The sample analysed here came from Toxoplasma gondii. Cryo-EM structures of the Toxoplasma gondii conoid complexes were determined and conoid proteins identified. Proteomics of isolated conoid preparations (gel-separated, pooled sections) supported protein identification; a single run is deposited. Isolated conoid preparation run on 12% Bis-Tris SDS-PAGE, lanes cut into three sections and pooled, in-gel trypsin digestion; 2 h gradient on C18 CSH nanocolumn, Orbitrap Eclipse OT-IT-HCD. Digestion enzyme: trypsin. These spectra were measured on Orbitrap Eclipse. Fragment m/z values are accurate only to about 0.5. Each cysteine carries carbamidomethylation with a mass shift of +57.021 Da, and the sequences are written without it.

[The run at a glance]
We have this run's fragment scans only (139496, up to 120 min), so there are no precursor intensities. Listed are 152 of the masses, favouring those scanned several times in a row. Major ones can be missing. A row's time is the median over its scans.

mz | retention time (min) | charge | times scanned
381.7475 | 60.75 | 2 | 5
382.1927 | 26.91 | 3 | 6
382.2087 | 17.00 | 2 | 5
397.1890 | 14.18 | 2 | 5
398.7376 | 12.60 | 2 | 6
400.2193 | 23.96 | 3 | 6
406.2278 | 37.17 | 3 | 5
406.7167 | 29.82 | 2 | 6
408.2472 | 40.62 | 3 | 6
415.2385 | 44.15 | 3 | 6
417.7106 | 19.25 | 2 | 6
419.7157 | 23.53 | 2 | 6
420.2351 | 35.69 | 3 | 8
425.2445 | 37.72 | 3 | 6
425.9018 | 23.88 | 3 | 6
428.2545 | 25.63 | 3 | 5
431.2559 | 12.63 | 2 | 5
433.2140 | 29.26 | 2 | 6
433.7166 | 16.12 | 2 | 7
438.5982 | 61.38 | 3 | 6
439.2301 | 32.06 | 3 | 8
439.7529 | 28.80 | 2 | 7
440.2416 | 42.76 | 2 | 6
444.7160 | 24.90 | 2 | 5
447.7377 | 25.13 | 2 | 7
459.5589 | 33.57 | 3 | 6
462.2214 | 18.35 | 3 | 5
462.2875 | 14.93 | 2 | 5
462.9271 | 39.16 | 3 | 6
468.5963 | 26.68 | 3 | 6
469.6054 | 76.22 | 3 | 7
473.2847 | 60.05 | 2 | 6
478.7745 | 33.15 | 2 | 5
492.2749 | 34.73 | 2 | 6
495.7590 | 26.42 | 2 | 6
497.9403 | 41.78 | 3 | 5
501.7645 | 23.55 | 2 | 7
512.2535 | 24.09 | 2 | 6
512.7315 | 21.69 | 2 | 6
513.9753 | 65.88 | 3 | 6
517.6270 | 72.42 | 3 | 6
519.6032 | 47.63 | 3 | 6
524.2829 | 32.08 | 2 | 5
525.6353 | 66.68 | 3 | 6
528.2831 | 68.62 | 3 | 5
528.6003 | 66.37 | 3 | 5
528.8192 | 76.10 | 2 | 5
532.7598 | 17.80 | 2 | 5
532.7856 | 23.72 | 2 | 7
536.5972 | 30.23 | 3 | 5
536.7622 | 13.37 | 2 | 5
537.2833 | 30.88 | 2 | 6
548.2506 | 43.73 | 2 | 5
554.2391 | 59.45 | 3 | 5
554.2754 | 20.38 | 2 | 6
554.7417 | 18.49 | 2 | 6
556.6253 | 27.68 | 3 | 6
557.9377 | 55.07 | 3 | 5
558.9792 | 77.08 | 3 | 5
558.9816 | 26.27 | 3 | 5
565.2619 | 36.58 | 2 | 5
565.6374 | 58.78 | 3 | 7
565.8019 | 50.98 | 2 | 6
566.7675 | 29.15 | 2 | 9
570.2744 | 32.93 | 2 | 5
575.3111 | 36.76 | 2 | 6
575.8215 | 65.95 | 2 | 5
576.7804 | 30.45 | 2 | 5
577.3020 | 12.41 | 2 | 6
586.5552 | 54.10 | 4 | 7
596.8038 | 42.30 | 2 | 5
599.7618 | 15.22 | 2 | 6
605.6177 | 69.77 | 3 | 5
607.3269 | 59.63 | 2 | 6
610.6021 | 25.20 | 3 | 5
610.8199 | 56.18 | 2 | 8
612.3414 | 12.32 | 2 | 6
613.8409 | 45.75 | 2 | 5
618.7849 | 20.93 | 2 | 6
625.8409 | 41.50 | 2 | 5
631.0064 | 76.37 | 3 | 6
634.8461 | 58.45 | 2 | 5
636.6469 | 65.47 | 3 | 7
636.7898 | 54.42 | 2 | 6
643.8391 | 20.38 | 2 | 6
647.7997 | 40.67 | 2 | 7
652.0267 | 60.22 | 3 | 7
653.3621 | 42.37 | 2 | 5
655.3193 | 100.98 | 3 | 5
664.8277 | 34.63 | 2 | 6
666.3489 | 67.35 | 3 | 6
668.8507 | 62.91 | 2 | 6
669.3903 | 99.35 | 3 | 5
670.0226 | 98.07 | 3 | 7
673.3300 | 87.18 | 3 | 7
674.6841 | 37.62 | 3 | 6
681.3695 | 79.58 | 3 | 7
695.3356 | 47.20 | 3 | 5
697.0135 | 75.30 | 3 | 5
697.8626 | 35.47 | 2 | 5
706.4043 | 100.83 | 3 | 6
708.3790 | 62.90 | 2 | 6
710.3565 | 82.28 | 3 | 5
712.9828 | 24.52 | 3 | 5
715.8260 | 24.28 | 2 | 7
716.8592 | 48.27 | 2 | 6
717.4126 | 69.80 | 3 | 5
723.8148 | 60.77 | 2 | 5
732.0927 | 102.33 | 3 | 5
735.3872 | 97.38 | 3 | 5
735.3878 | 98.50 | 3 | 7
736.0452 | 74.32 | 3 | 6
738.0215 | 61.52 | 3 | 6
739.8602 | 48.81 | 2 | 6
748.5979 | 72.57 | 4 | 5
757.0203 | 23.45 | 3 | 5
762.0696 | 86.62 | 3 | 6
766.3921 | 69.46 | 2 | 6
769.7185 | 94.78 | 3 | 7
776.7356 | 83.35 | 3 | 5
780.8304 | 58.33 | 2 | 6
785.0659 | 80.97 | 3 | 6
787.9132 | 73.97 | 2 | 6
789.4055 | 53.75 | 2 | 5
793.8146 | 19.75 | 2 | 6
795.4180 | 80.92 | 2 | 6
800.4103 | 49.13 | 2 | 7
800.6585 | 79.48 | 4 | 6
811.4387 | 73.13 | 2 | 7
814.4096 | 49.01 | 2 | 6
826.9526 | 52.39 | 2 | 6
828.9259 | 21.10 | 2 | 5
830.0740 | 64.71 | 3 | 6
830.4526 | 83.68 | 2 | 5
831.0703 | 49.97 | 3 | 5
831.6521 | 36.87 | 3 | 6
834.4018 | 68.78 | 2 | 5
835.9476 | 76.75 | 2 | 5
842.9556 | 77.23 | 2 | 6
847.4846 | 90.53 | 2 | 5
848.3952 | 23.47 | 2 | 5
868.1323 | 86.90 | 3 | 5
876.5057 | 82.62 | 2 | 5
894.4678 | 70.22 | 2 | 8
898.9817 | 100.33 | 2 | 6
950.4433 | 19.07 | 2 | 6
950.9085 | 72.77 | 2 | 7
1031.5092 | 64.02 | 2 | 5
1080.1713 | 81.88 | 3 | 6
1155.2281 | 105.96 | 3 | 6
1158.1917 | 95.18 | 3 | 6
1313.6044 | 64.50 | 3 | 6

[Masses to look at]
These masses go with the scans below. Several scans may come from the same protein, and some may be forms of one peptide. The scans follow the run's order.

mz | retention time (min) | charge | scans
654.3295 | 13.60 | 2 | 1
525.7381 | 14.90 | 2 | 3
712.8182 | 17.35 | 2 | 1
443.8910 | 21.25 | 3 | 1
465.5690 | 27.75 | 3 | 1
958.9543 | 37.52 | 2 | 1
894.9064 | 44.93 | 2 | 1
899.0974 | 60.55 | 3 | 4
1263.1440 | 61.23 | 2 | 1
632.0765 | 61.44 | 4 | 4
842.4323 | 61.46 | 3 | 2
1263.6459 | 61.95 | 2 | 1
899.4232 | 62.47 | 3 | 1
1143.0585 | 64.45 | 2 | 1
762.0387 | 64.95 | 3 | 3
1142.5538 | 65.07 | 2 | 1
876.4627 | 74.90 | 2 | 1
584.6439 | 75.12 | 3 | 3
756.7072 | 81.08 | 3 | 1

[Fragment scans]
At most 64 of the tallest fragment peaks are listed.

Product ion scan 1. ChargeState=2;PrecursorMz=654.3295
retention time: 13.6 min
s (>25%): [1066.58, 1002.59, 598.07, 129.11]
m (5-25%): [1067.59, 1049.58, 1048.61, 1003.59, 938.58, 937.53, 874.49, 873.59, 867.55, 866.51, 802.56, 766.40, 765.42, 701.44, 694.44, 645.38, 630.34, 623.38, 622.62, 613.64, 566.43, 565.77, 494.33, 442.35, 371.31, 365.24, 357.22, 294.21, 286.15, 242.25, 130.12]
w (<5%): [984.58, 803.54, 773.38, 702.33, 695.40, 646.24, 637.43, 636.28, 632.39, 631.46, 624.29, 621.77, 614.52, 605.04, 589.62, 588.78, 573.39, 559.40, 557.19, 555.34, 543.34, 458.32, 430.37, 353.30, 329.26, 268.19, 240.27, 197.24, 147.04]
Matched peaks:
ion	m/z
y1-H2O	129.11
b2	242.25
y2	294.21
b3-H2O	353.30
y3	365.24
b3	371.31
b4	442.35
y4	494.33
b5	543.34
y11^2	598.07
y5	623.38
y5 isotope	624.29
precursor-H2O^2	645.38
y6	694.44
y6 isotope	695.40
y7	765.42
y7 isotope	766.40
y8	866.51
y8 isotope	867.55
y9	937.53
y9 isotope	938.58
y10-H2O	1048.61
y10	1066.58
y10 isotope	1067.59
Peptide candidates:
  LKEATAAEEAM[+15.9949]K (99%)
From: Uncharacterized protein (TGME49_313380, A0A125YKB4)

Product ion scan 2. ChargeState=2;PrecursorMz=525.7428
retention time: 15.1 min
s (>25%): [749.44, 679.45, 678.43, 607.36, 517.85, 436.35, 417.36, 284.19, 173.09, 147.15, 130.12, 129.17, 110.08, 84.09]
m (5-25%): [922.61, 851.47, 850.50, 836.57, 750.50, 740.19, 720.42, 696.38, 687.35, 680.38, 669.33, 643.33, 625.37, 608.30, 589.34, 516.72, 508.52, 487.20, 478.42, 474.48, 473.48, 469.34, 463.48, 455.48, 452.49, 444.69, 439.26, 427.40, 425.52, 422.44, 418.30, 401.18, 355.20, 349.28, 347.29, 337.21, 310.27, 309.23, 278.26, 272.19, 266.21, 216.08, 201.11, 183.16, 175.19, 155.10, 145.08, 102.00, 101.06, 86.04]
Matched peaks:
ion	m/z
y1-H2O	129.17
y1	147.15
a2	173.09
b2-H2O	183.16
b2	201.11
y2	278.26
b3-H2O	284.19
y3	349.28
b4-H2O	355.20
y4	478.42
precursor-H2O^2	516.72
y5-H2O	589.34
y5	607.36
y5 isotope	608.30
y6	678.43
y6 isotope	679.45
y7	749.44
y7 isotope	750.50
y8	850.50
y8 isotope	851.47
Peptide candidates:
  EATAAEEAMK (99%)
From: Uncharacterized protein (TGME49_313380, A0A125YKB4)

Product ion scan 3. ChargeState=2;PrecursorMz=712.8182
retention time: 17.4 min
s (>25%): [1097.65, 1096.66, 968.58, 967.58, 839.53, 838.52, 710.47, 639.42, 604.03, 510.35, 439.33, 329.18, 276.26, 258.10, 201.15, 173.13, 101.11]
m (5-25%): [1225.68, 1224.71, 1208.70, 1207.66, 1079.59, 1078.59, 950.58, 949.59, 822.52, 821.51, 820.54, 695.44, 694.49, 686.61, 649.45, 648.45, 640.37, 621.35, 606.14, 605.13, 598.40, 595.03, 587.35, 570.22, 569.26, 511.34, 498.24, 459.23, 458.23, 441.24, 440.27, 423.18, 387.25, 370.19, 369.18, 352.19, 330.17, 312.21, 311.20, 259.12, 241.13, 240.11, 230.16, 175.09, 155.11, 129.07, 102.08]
Matched peaks:
ion	m/z
a2	173.13
y1	175.09
b2	201.15
y2	276.26
b3-H2O	311.20
b3	329.18
y3	439.33
b4	458.23
b4 isotope	459.23
y4	510.35
y4 isotope	511.34
b5-H2O	569.26
b5	587.35
y10-H2O^2	604.03
y5-H2O	621.35
y5	639.42
y5 isotope	640.37
y6	710.47
y7-H2O	820.54
y7-NH3	821.51
y7-NH3 isotope	822.52
y7	838.52
y7 isotope	839.53
y8-H2O	949.59
y8-NH3	950.58
y8	967.58
y8 isotope	968.58
y9-H2O	1078.59
y9-NH3	1079.59
y9	1096.66
y9 isotope	1097.65
y10-NH3	1207.66
y10-NH3 isotope	1208.70
y10	1224.71
y10 isotope	1225.68
Peptide candidates:
  AEQEEQAEAYTR (99%)
From: Uncharacterized protein (TGME49_313380, A0A125YKB4)

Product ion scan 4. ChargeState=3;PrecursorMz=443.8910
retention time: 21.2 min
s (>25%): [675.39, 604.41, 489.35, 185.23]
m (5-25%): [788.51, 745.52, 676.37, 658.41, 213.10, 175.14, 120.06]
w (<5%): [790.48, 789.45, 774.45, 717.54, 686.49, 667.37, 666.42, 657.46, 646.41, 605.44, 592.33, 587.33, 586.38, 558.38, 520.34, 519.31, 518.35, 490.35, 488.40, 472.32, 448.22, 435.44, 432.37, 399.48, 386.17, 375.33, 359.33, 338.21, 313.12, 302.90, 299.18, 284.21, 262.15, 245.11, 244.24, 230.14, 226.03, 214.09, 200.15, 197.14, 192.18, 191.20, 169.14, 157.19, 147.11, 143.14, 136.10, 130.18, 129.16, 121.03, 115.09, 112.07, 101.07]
Matched peaks: no ion series assigned
Peptide candidates: unidentified

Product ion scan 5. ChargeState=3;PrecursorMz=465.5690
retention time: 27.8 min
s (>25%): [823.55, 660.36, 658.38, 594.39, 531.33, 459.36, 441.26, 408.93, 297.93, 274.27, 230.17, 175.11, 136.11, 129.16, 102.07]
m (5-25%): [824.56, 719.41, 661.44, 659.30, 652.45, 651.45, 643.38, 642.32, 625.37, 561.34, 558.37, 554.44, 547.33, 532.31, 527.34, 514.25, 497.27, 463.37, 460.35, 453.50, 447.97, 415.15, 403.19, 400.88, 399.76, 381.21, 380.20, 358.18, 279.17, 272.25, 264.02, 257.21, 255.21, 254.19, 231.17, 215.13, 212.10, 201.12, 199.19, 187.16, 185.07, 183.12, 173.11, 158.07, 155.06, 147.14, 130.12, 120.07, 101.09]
Matched peaks:
ion	m/z
Y immonium	136.11
y1	175.11
b2	230.17
y2-NH3	257.21
y2	274.27
b3	358.18
y3	403.19
b4-H2O	441.26
b4	459.36
b4 isotope	460.35
y4	531.33
y4 isotope	532.31
b9^2	561.34
y5	660.36
y5 isotope	661.44
y6	823.55
y6 isotope	824.56
Peptide candidates:
  TQQTIYEQEVR (99%)
From: Uncharacterized protein (TGME49_313380, A0A125YKB4)

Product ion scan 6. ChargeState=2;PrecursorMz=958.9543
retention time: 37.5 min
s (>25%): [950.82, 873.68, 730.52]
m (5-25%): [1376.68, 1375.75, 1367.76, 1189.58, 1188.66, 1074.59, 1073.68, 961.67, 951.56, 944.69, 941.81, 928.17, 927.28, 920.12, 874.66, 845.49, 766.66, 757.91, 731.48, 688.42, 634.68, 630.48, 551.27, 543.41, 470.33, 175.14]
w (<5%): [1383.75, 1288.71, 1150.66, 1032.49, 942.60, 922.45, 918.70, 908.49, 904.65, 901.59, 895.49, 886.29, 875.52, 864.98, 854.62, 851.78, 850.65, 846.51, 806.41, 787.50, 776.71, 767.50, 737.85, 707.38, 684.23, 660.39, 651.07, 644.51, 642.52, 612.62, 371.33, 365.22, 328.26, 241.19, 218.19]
Matched peaks:
ion	m/z
y2	218.19
y3	365.22
b4	470.33
y4	551.27
b5	630.48
y11^2	644.51
precursor-NH3^2	950.82
y10	1150.66
Peptide candidates:
  KILDCHADDQAVWM[+15.9949]AK (90%)
From: Uncharacterized protein (TGME49_313380, A0A125YKB4)

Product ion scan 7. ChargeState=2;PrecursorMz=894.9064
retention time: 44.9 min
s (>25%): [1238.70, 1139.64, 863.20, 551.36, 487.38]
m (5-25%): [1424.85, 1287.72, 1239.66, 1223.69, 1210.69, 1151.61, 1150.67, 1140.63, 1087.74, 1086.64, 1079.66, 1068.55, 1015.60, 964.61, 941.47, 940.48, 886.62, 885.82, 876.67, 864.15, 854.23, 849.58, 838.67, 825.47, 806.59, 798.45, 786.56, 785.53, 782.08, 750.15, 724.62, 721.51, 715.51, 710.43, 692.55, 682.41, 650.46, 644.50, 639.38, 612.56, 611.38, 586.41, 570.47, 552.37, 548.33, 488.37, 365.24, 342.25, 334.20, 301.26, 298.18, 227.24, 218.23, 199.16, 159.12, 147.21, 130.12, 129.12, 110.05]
Compared with scan 6, the neutral mass is about 128.10 Da lighter. Recurring here: that scan's y2, y3, y4, y10 and y11^2. Shifted by that mass: scan 6's b4 to 342.25 (b3 here).
Matched peaks:
ion	m/z
H immonium	110.05
y1-H2O	129.12
y1-NH3	130.12
y1	147.21
W immonium	159.12
a2	199.16
y2	218.23
b2	227.24
b3	342.25
y3	365.24
y4	551.36
y4 isotope	552.37
b10^2	570.47
a5	611.38
b5	639.38
y11^2	644.50
y5	650.46
a6	682.41
b6-H2O	692.55
b6	710.43
y12-H2O^2	715.51
y6	721.51
y12^2	724.62
y13^2	782.08
b13^2	786.56
b7	825.47
y14^2	838.67
y7	849.58
precursor-H2O^2	885.82
b8	940.48
b8 isotope	941.47
y8	964.61
b9	1068.55
y9	1079.66
b10	1139.64
b10 isotope	1140.63
y10	1150.67
y10 isotope	1151.61
a11	1210.69
b11	1238.70
b11 isotope	1239.66
y11	1287.72
b12	1424.85
Peptide candidates:
  ILDCHADDQAVWM[+15.9949]AK (99%)
From: Uncharacterized protein (TGME49_313380, A0A125YKB4)

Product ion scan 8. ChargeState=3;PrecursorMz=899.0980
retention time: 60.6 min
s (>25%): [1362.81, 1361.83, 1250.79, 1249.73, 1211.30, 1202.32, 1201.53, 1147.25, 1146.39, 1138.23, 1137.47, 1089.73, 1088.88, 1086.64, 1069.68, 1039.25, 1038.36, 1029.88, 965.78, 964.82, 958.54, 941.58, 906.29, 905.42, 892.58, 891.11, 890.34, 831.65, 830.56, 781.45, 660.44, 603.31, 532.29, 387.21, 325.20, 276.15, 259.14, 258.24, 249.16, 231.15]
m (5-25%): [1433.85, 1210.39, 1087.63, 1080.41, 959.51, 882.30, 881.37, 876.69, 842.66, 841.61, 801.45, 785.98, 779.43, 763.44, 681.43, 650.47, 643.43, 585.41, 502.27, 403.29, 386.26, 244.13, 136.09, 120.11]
Matched peaks:
ion	m/z
F immonium	120.11
Y immonium	136.09
a2	249.16
y2-NH3	258.24
b2-H2O	259.14
y3-NH3	386.26
b3-H2O or y6^2	387.21
y3	403.29
b4-H2O	502.27
y4	532.29
b5-H2O	603.31
y5-NH3 or y16^3	643.43
y5	660.44
y13^2	785.98
y7	830.56
y7 isotope	831.65
y8-NH3	941.58
y8	958.54
y8 isotope	959.51
y16^2	964.82
y17^2	1038.36
y9	1086.64
y9 isotope	1087.63
y18^2	1088.88
y19^2	1146.39
b20-H2O^2	1202.32
y20^2	1210.39
b20^2	1211.30
y10	1249.73
y10 isotope	1250.79
y12	1433.85
Peptide candidates:
  EFQDTFTQQHALYQQGLQEQQK (99%)
From: Uncharacterized protein (TGME49_313380, A0A125YKB4)

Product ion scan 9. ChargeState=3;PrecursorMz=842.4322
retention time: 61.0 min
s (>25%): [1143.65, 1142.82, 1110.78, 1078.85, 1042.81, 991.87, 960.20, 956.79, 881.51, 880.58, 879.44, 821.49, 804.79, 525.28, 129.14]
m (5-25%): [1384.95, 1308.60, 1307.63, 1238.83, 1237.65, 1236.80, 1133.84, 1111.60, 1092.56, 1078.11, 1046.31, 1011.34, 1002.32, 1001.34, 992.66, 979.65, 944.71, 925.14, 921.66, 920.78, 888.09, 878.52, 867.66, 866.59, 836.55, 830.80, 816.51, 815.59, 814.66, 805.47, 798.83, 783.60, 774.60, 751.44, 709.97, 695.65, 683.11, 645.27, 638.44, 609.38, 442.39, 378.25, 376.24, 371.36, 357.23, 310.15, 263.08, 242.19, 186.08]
Compared with scan 1, the neutral mass is about 1217.63 Da heavier. Shared peaks include that scan's b2, b3 and b4.
Matched peaks:
ion	m/z
y1-H2O	129.14
b3^2	186.08
b2	242.19
y2	310.15
b3	371.36
y6^2	376.24
b4	442.39
y4	525.28
y5	638.44
b12^2	645.27
y11^2	683.11
y18^3	695.65
b13^2	709.97
y6	751.44
y21^3	804.79
b15-H2O^2	821.49
b15^2	830.80
precursor-H2O^3	836.55
y7	866.59
y7 isotope	867.66
b16^2	888.09
b17^2	944.71
y16^2	956.79
y8	979.65
y17^2 or b18-H2O^2	991.87
b18^2	1001.34
y18^2	1042.81
y19^2	1078.11
y20^2	1142.82
y10	1236.80
y10 isotope	1237.65
Peptide candidates:
  LKEATAAEEAM[+15.9949]KEQIDLISQYK (99%)
From: Uncharacterized protein (TGME49_313380, A0A125YKB4)

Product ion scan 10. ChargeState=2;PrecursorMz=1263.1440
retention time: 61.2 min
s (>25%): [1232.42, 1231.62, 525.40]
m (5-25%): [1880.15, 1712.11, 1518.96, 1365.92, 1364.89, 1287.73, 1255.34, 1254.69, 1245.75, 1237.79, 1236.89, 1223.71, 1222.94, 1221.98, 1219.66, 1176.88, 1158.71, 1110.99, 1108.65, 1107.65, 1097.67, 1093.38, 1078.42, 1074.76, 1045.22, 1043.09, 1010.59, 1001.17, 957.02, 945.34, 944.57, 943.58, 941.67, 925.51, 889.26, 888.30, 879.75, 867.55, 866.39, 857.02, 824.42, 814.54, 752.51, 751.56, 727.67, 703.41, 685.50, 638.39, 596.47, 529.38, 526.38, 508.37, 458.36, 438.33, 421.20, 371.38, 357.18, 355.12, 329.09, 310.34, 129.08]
The same neutral mass as scan 9, in a different charge state and at about the same time. Shared peaks include that scan's b16^2, b18^2, y2, y4, y5, y6, y10 and y19^2.
Matched peaks:
ion	m/z
y2	310.34
b3	371.38
y3	438.33
y4-NH3	508.37
y4	525.40
b6-H2O	596.47
y5	638.39
b7	685.50
y6	751.56
y6 isotope	752.51
b8	814.54
b16^2	888.30
b9-H2O	925.51
b9	943.58
b9 isotope	944.57
b18^2	1001.17
y19^2	1078.42
y9	1107.65
y10-NH3	1219.66
y10	1236.89
y10 isotope	1237.79
y11	1364.89
y11 isotope	1365.92
a14	1518.96
y14	1712.11
Peptide candidates:
  LKEATAAEEAM[+15.9949]KEQIDLISQYK (99%)
From: Uncharacterized protein (TGME49_313380, A0A125YKB4)

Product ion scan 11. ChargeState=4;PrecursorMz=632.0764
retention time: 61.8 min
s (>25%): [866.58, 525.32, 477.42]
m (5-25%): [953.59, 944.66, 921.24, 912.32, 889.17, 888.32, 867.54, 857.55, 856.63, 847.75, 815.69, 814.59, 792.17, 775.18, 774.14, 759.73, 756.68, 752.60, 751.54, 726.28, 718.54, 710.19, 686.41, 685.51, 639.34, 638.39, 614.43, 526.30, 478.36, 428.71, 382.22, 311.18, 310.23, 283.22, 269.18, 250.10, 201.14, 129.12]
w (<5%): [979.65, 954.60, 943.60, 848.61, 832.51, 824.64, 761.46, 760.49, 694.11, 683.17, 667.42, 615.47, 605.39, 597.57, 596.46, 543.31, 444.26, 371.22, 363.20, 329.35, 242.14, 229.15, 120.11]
Same neutral mass as scan 9, at another charge. Shared peaks include that scan's b17^2, y2, y4, y5, y6, y7, y8 and y11^2.
Matched peaks:
ion	m/z
y1-H2O	129.12
y2	310.23
b3	371.22
y4	525.32
y4 isotope	526.30
b5	543.31
b6-H2O	596.46
b6	614.43
b6 isotope	615.47
y5	638.39
y5 isotope	639.34
b7-H2O	667.42
y11^2	683.17
b7	685.51
b13^2	710.19
y6	751.54
y6 isotope	752.60
y12^2	756.68
b14^2	774.14
y13^2	792.17
b8	814.59
y14^2	856.63
y7	866.58
y7 isotope	867.54
b16^2	888.32
y15^2	921.24
b9	943.60
b17^2	944.66
y8	979.65
Peptide candidates:
  LKEATAAEEAM[+15.9949]KEQIDLISQYK (99%)
From: Uncharacterized protein (TGME49_313380, A0A125YKB4)

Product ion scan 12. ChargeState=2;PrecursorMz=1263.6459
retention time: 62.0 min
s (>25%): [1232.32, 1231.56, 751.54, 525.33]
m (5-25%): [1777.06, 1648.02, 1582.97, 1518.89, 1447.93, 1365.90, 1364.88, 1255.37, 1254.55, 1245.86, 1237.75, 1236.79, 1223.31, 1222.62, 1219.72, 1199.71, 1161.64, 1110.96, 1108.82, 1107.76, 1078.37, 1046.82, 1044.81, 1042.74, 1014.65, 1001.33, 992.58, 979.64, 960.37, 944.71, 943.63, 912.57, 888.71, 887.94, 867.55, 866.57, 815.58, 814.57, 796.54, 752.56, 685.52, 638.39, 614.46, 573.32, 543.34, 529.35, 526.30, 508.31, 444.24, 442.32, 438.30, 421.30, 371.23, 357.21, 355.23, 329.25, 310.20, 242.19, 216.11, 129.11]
Matched peaks:
ion	m/z
y1-H2O	129.11
b2	242.19
y2	310.20
b3	371.23
y3-NH3	421.30
y3	438.30
b4	442.32
y4-NH3	508.31
y4	525.33
b5	543.34
b6	614.46
y5	638.39
b7	685.52
y6	751.54
y6 isotope	752.56
b8-H2O	796.54
b8	814.57
y7	866.57
y7 isotope	867.55
b16^2	887.94
b9	943.63
y8	979.64
b18^2	1001.33
b10	1014.65
y18^2	1042.74
b19^2	1044.81
y19^2	1078.37
y9	1107.76
b20^2	1108.82
b11	1161.64
y10-NH3	1219.72
y10	1236.79
y10 isotope	1237.75
precursor-H2O^2	1254.55
y11	1364.88
y11 isotope	1365.90
a14	1518.89
y13	1582.97
Peptide candidates:
  LKEATAAEEAM[+15.9949]KEQIDLISQYK with an M+1 precursor (99%)
From: Uncharacterized protein (TGME49_313380, A0A125YKB4)

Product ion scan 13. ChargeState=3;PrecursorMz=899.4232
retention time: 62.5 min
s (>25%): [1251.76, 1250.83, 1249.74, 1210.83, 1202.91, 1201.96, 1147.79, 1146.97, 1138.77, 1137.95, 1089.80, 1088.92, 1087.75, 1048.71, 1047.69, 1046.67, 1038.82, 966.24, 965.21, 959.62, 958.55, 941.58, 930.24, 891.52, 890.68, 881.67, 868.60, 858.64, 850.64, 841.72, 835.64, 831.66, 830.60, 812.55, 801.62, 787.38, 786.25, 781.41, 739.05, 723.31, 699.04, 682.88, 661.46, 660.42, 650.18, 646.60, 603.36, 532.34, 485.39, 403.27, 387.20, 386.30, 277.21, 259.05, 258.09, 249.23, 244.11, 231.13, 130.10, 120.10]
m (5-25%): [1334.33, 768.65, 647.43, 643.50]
Matched peaks:
ion	m/z
F immonium	120.10
a2	249.23
b2	277.21
y3-NH3	386.30
y3	403.27
y4	532.34
b5-H2O	603.36
y5-NH3	643.50
y5	660.42
b6	768.65
y7-H2O	812.55
y7	830.60
y14^2	850.64
y8-NH3	941.58
y8	958.55
y16^2	965.21
y17^2	1038.82
y9	1087.75
y18^2	1088.92
y19^2	1146.97
y20^2	1210.83
Peptide candidates:
  EFQDTFTQQHALYQ[+0.9840]QGLQEQQK (40%)
  EFQDTFTQQHALYQQGLQ[+0.9840]EQQK (25%)
  EFQDTFTQQHALYQQ[+0.9840]GLQEQQK (15%)
  EFQDTFTQQ[+0.9840]HALYQQGLQEQQK (10%)
From: Uncharacterized protein (TGME49_313380, A0A125YKB4)

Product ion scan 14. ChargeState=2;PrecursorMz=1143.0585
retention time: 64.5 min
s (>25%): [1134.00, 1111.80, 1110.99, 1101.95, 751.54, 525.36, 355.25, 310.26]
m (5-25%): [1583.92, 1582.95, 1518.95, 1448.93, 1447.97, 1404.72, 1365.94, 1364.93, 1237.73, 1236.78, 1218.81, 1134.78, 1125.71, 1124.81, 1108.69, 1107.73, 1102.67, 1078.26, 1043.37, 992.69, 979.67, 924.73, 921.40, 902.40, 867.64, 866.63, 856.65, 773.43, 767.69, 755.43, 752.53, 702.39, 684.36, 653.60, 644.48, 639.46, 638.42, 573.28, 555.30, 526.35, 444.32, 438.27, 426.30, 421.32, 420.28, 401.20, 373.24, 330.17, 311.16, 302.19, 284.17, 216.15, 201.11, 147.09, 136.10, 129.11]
Matched peaks:
ion	m/z
y1-H2O	129.11
Y immonium	136.10
y1	147.09
b2	201.11
b3-H2O	284.17
b3	302.19
y2	310.26
b4-H2O	355.25
b4	373.24
y3-H2O	420.28
y3-NH3	421.32
b5-H2O	426.30
y3	438.27
b5	444.32
y4	525.36
y4 isotope	526.35
b6-H2O	555.30
b6	573.28
y5	638.42
b12^2	653.60
b7-H2O	684.36
b7	702.39
y6	751.54
y6 isotope	752.53
b8-H2O	755.43
b14^2	767.69
b8	773.43
y14^2	856.65
y7	866.63
y7 isotope	867.64
b9-H2O	902.40
y8	979.67
y19^2	1078.26
y9	1107.73
y9 isotope	1108.69
precursor-H2O^2	1134.00
y10	1236.78
y10 isotope	1237.73
y11	1364.93
y11 isotope	1365.94
y13	1582.95
y13 isotope	1583.92
Peptide candidates:
  EATAAEEAM[+15.9949]KEQIDLISQYK with an M+1 precursor (99%)
From: Uncharacterized protein (TGME49_313380, A0A125YKB4)

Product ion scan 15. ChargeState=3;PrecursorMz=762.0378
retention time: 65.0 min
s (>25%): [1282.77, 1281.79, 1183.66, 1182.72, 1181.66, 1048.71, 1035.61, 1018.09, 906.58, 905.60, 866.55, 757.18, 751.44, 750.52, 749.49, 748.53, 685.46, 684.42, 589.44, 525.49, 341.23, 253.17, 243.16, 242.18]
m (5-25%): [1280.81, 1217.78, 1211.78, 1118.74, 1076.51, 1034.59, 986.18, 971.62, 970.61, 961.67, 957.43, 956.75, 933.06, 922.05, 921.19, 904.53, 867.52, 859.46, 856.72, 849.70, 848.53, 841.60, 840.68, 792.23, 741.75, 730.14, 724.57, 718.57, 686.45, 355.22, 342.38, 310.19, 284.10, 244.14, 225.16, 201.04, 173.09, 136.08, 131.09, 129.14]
Against scan 10, the neutral mass is about 241.18 Da lighter. Recurring here: that scan's y2 and y4. Shifted by that mass: scan 10's y9 to 866.55 (y7 here).
Matched peaks:
ion	m/z
y1-H2O	129.14
Y immonium	136.08
a2	173.09
b2	201.04
y2	310.19
b4-H2O	355.22
y4	525.49
b11^2	589.44
b7-H2O	684.42
y13^2	792.23
y7-H2O	848.53
y14^2	856.72
y7	866.55
y7 isotope	867.52
y15^2	921.19
y16^2	956.75
y8-H2O	961.67
b10	1048.71
Peptide candidates:
  EATAAEEAM[+15.9949]KEQIDLISQYK (99%)
From: Uncharacterized protein (TGME49_313380, A0A125YKB4)

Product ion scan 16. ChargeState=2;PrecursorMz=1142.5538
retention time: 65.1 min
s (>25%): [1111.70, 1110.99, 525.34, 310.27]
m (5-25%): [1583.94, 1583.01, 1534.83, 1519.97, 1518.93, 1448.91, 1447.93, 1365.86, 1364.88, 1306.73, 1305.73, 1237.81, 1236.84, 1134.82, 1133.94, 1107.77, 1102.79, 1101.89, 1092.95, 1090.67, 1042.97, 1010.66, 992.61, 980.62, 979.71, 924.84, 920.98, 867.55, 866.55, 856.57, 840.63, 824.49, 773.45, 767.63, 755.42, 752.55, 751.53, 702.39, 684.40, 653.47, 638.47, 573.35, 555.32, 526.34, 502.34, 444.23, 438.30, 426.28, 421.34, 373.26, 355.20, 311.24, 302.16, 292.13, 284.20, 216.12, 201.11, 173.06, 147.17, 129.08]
Same neutral mass as scan 15, in a different charge state and at about the same time. The peaks in common include scan 15's b2, y2, y4, y7, y14^2 and y15^2.
Matched peaks:
ion	m/z
y1	147.17
a2	173.06
b2	201.11
b3-H2O	284.20
y2-H2O	292.13
b3	302.16
y2	310.27
b4-H2O	355.20
b4	373.26
y3-NH3	421.34
b5-H2O	426.28
y3	438.30
b5	444.23
y4	525.34
y4 isotope	526.34
b6-H2O	555.32
b6	573.35
y5	638.47
b12^2	653.47
b7-H2O	684.40
b7	702.39
y6	751.53
y6 isotope	752.55
b8-H2O	755.42
b14^2	767.63
b8	773.45
y14^2	856.57
y7	866.55
y7 isotope	867.55
y15^2	920.98
y8	979.71
y8 isotope	980.62
y9-NH3	1090.67
y9	1107.77
precursor-H2O^2	1133.94
y10	1236.84
y10 isotope	1237.81
b12	1305.73
b12 isotope	1306.73
y11	1364.88
y11 isotope	1365.86
y13	1583.01
y13 isotope	1583.94
Peptide candidates:
  EATAAEEAM[+15.9949]KEQIDLISQYK (99%)
From: Uncharacterized protein (TGME49_313380, A0A125YKB4)

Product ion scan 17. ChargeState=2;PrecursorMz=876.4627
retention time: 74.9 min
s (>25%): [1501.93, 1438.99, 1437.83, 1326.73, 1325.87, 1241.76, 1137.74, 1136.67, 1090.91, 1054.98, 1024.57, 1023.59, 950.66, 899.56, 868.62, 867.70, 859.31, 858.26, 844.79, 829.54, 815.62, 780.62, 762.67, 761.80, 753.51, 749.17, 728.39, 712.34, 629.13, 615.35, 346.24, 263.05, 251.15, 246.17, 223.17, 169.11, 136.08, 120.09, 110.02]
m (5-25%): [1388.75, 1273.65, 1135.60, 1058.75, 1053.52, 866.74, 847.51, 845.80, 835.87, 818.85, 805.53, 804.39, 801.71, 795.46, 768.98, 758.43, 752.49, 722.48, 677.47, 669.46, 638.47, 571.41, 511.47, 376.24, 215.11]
Matched peaks:
ion	m/z
Y immonium	136.08
a2	223.17
b2	251.15
b3-H2O	346.24
b4	511.47
y6	780.62
b7	859.31
precursor-H2O^2	867.70
y8	950.66
y10	1241.76
y11	1388.75
y12	1501.93
Peptide candidates:
  HLLM[+15.9949]QYGLIEYVTR (90%)
From: Uncharacterized protein (TGME49_313380, A0A125YKB4)

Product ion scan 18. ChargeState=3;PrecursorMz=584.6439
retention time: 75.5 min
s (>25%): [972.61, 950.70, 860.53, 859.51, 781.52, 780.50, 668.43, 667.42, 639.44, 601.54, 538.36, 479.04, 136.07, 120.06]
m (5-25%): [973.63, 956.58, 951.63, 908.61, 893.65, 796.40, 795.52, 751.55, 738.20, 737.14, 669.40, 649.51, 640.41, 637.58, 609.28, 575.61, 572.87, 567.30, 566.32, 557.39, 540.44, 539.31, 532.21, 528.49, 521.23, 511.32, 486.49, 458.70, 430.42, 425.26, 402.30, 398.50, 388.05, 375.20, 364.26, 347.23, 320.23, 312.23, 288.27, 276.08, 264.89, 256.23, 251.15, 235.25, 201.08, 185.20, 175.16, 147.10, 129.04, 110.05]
Same neutral mass as scan 17, in a different charge state. Recurring here: scan 17's b2, b4, b7, y6 and y8.
Matched peaks:
ion	m/z
Y immonium	136.07
y1	175.16
b2	251.15
b4^2	256.23
b5^2	320.23
b3	364.26
y3	375.20
b7^2	430.42
b4	511.32
y4	538.36
y4 isotope	539.31
y9^2	557.39
b5	639.44
y5	667.42
y5 isotope	668.43
y12^2	751.55
y6	780.50
y6 isotope	781.52
b7	859.51
b7 isotope	860.53
y7	893.65
y8	950.70
y8 isotope	951.63
b8	972.61
b8 isotope	973.63
Peptide candidates:
  HLLM[+15.9949]QYGLIEYVTR (99%)
From: Uncharacterized protein (TGME49_313380, A0A125YKB4)

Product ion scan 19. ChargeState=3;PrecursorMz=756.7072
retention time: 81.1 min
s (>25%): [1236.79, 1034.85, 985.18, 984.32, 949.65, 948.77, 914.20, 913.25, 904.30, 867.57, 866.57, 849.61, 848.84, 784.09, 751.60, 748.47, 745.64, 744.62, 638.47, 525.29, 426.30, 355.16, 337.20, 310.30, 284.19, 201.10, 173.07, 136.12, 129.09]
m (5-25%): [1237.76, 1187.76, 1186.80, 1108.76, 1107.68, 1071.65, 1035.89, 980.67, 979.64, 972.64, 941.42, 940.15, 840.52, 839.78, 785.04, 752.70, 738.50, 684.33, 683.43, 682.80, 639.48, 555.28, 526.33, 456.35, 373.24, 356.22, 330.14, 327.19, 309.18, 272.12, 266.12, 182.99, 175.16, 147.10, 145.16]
Against scan 15, this peptide measures about 15.99 Da lighter. The peaks in common include that scan's b2, y2, y4 and y7. Moved by the same mass, divided by the ion's charge: scan 15's y13^2 to 784.09, y14^2 to 848.84, y15^2 to 913.25, y16^2 to 948.77.
Matched peaks:
ion	m/z
y1-H2O	129.09
Y immonium	136.12
y1	147.10
a2	173.07
b2	201.10
b3-H2O	284.19
y2	310.30
b4-H2O	355.16
b4-H2O isotope	356.22
b4	373.24
b5-H2O	426.30
y4	525.29
y4 isotope	526.33
b6-H2O	555.28
y5	638.47
y5 isotope	639.48
y11^2	682.80
y12^2	748.47
y6	751.60
y6 isotope	752.70
y13^2	784.09
y14^2	848.84
y7	866.57
y7 isotope	867.57
b9 or y15-H2O^2	904.30
y15^2	913.25
y16^2	948.77
y8	979.64
y17^2	984.32
y18^2	1034.85
y9	1107.68
y9 isotope	1108.76
y10	1236.79
y10 isotope	1237.76
Peptide candidates:
  EATAAEEAMKEQIDLISQYK (99%)
From: Uncharacterized protein (TGME49_313380, A0A125YKB4)

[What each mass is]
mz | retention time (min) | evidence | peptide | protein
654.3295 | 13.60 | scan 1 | LKEATAAEEAM[+15.9949]K | Uncharacterized protein (A0A125YKB4)
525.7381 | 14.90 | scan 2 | EATAAEEAMK | Uncharacterized protein (A0A125YKB4)
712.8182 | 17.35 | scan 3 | AEQEEQAEAYTR | Uncharacterized protein (A0A125YKB4)
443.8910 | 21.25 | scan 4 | unknown | -
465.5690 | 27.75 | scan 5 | TQQTIYEQEVR | Uncharacterized protein (A0A125YKB4)
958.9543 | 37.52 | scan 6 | KILDCHADDQAVWM[+15.9949]AK | Uncharacterized protein (A0A125YKB4)
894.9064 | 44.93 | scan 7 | ILDCHADDQAVWM[+15.9949]AK | Uncharacterized protein (A0A125YKB4)
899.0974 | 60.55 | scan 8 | EFQDTFTQQHALYQQGLQEQQK | Uncharacterized protein (A0A125YKB4)
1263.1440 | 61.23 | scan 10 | LKEATAAEEAM[+15.9949]KEQIDLISQYK | Uncharacterized protein (A0A125YKB4)
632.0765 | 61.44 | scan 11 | LKEATAAEEAM[+15.9949]KEQIDLISQYK | Uncharacterized protein (A0A125YKB4)
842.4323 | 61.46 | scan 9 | LKEATAAEEAM[+15.9949]KEQIDLISQYK | Uncharacterized protein (A0A125YKB4)
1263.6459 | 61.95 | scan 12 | LKEATAAEEAM[+15.9949]KEQIDLISQYK with an M+1 precursor | Uncharacterized protein (A0A125YKB4)
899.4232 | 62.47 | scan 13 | EFQDTFTQQHALYQ[+0.9840]QGLQEQQK (site uncertain) | Uncharacterized protein (A0A125YKB4)
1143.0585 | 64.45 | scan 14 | EATAAEEAM[+15.9949]KEQIDLISQYK with an M+1 precursor | Uncharacterized protein (A0A125YKB4)
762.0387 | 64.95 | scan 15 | EATAAEEAM[+15.9949]KEQIDLISQYK | Uncharacterized protein (A0A125YKB4)
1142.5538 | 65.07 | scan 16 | EATAAEEAM[+15.9949]KEQIDLISQYK | Uncharacterized protein (A0A125YKB4)
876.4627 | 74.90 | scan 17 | HLLM[+15.9949]QYGLIEYVTR | Uncharacterized protein (A0A125YKB4)
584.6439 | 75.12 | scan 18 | HLLM[+15.9949]QYGLIEYVTR | Uncharacterized protein (A0A125YKB4)
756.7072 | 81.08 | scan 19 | EATAAEEAMKEQIDLISQYK | Uncharacterized protein (A0A125YKB4)

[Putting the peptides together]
- Scans 1, 2, 3, 5, 6, 7, 8, 9, 10, 11, 12, 13, 14, 15, 16, 17, 18 and 19: 10 peptides of Uncharacterized protein (TGME49_313380, A0A125YKB4). These scans cover residues 54-67, 115-130, 133-144, 148-169, 184-194 and 201-222 of its 274 residues.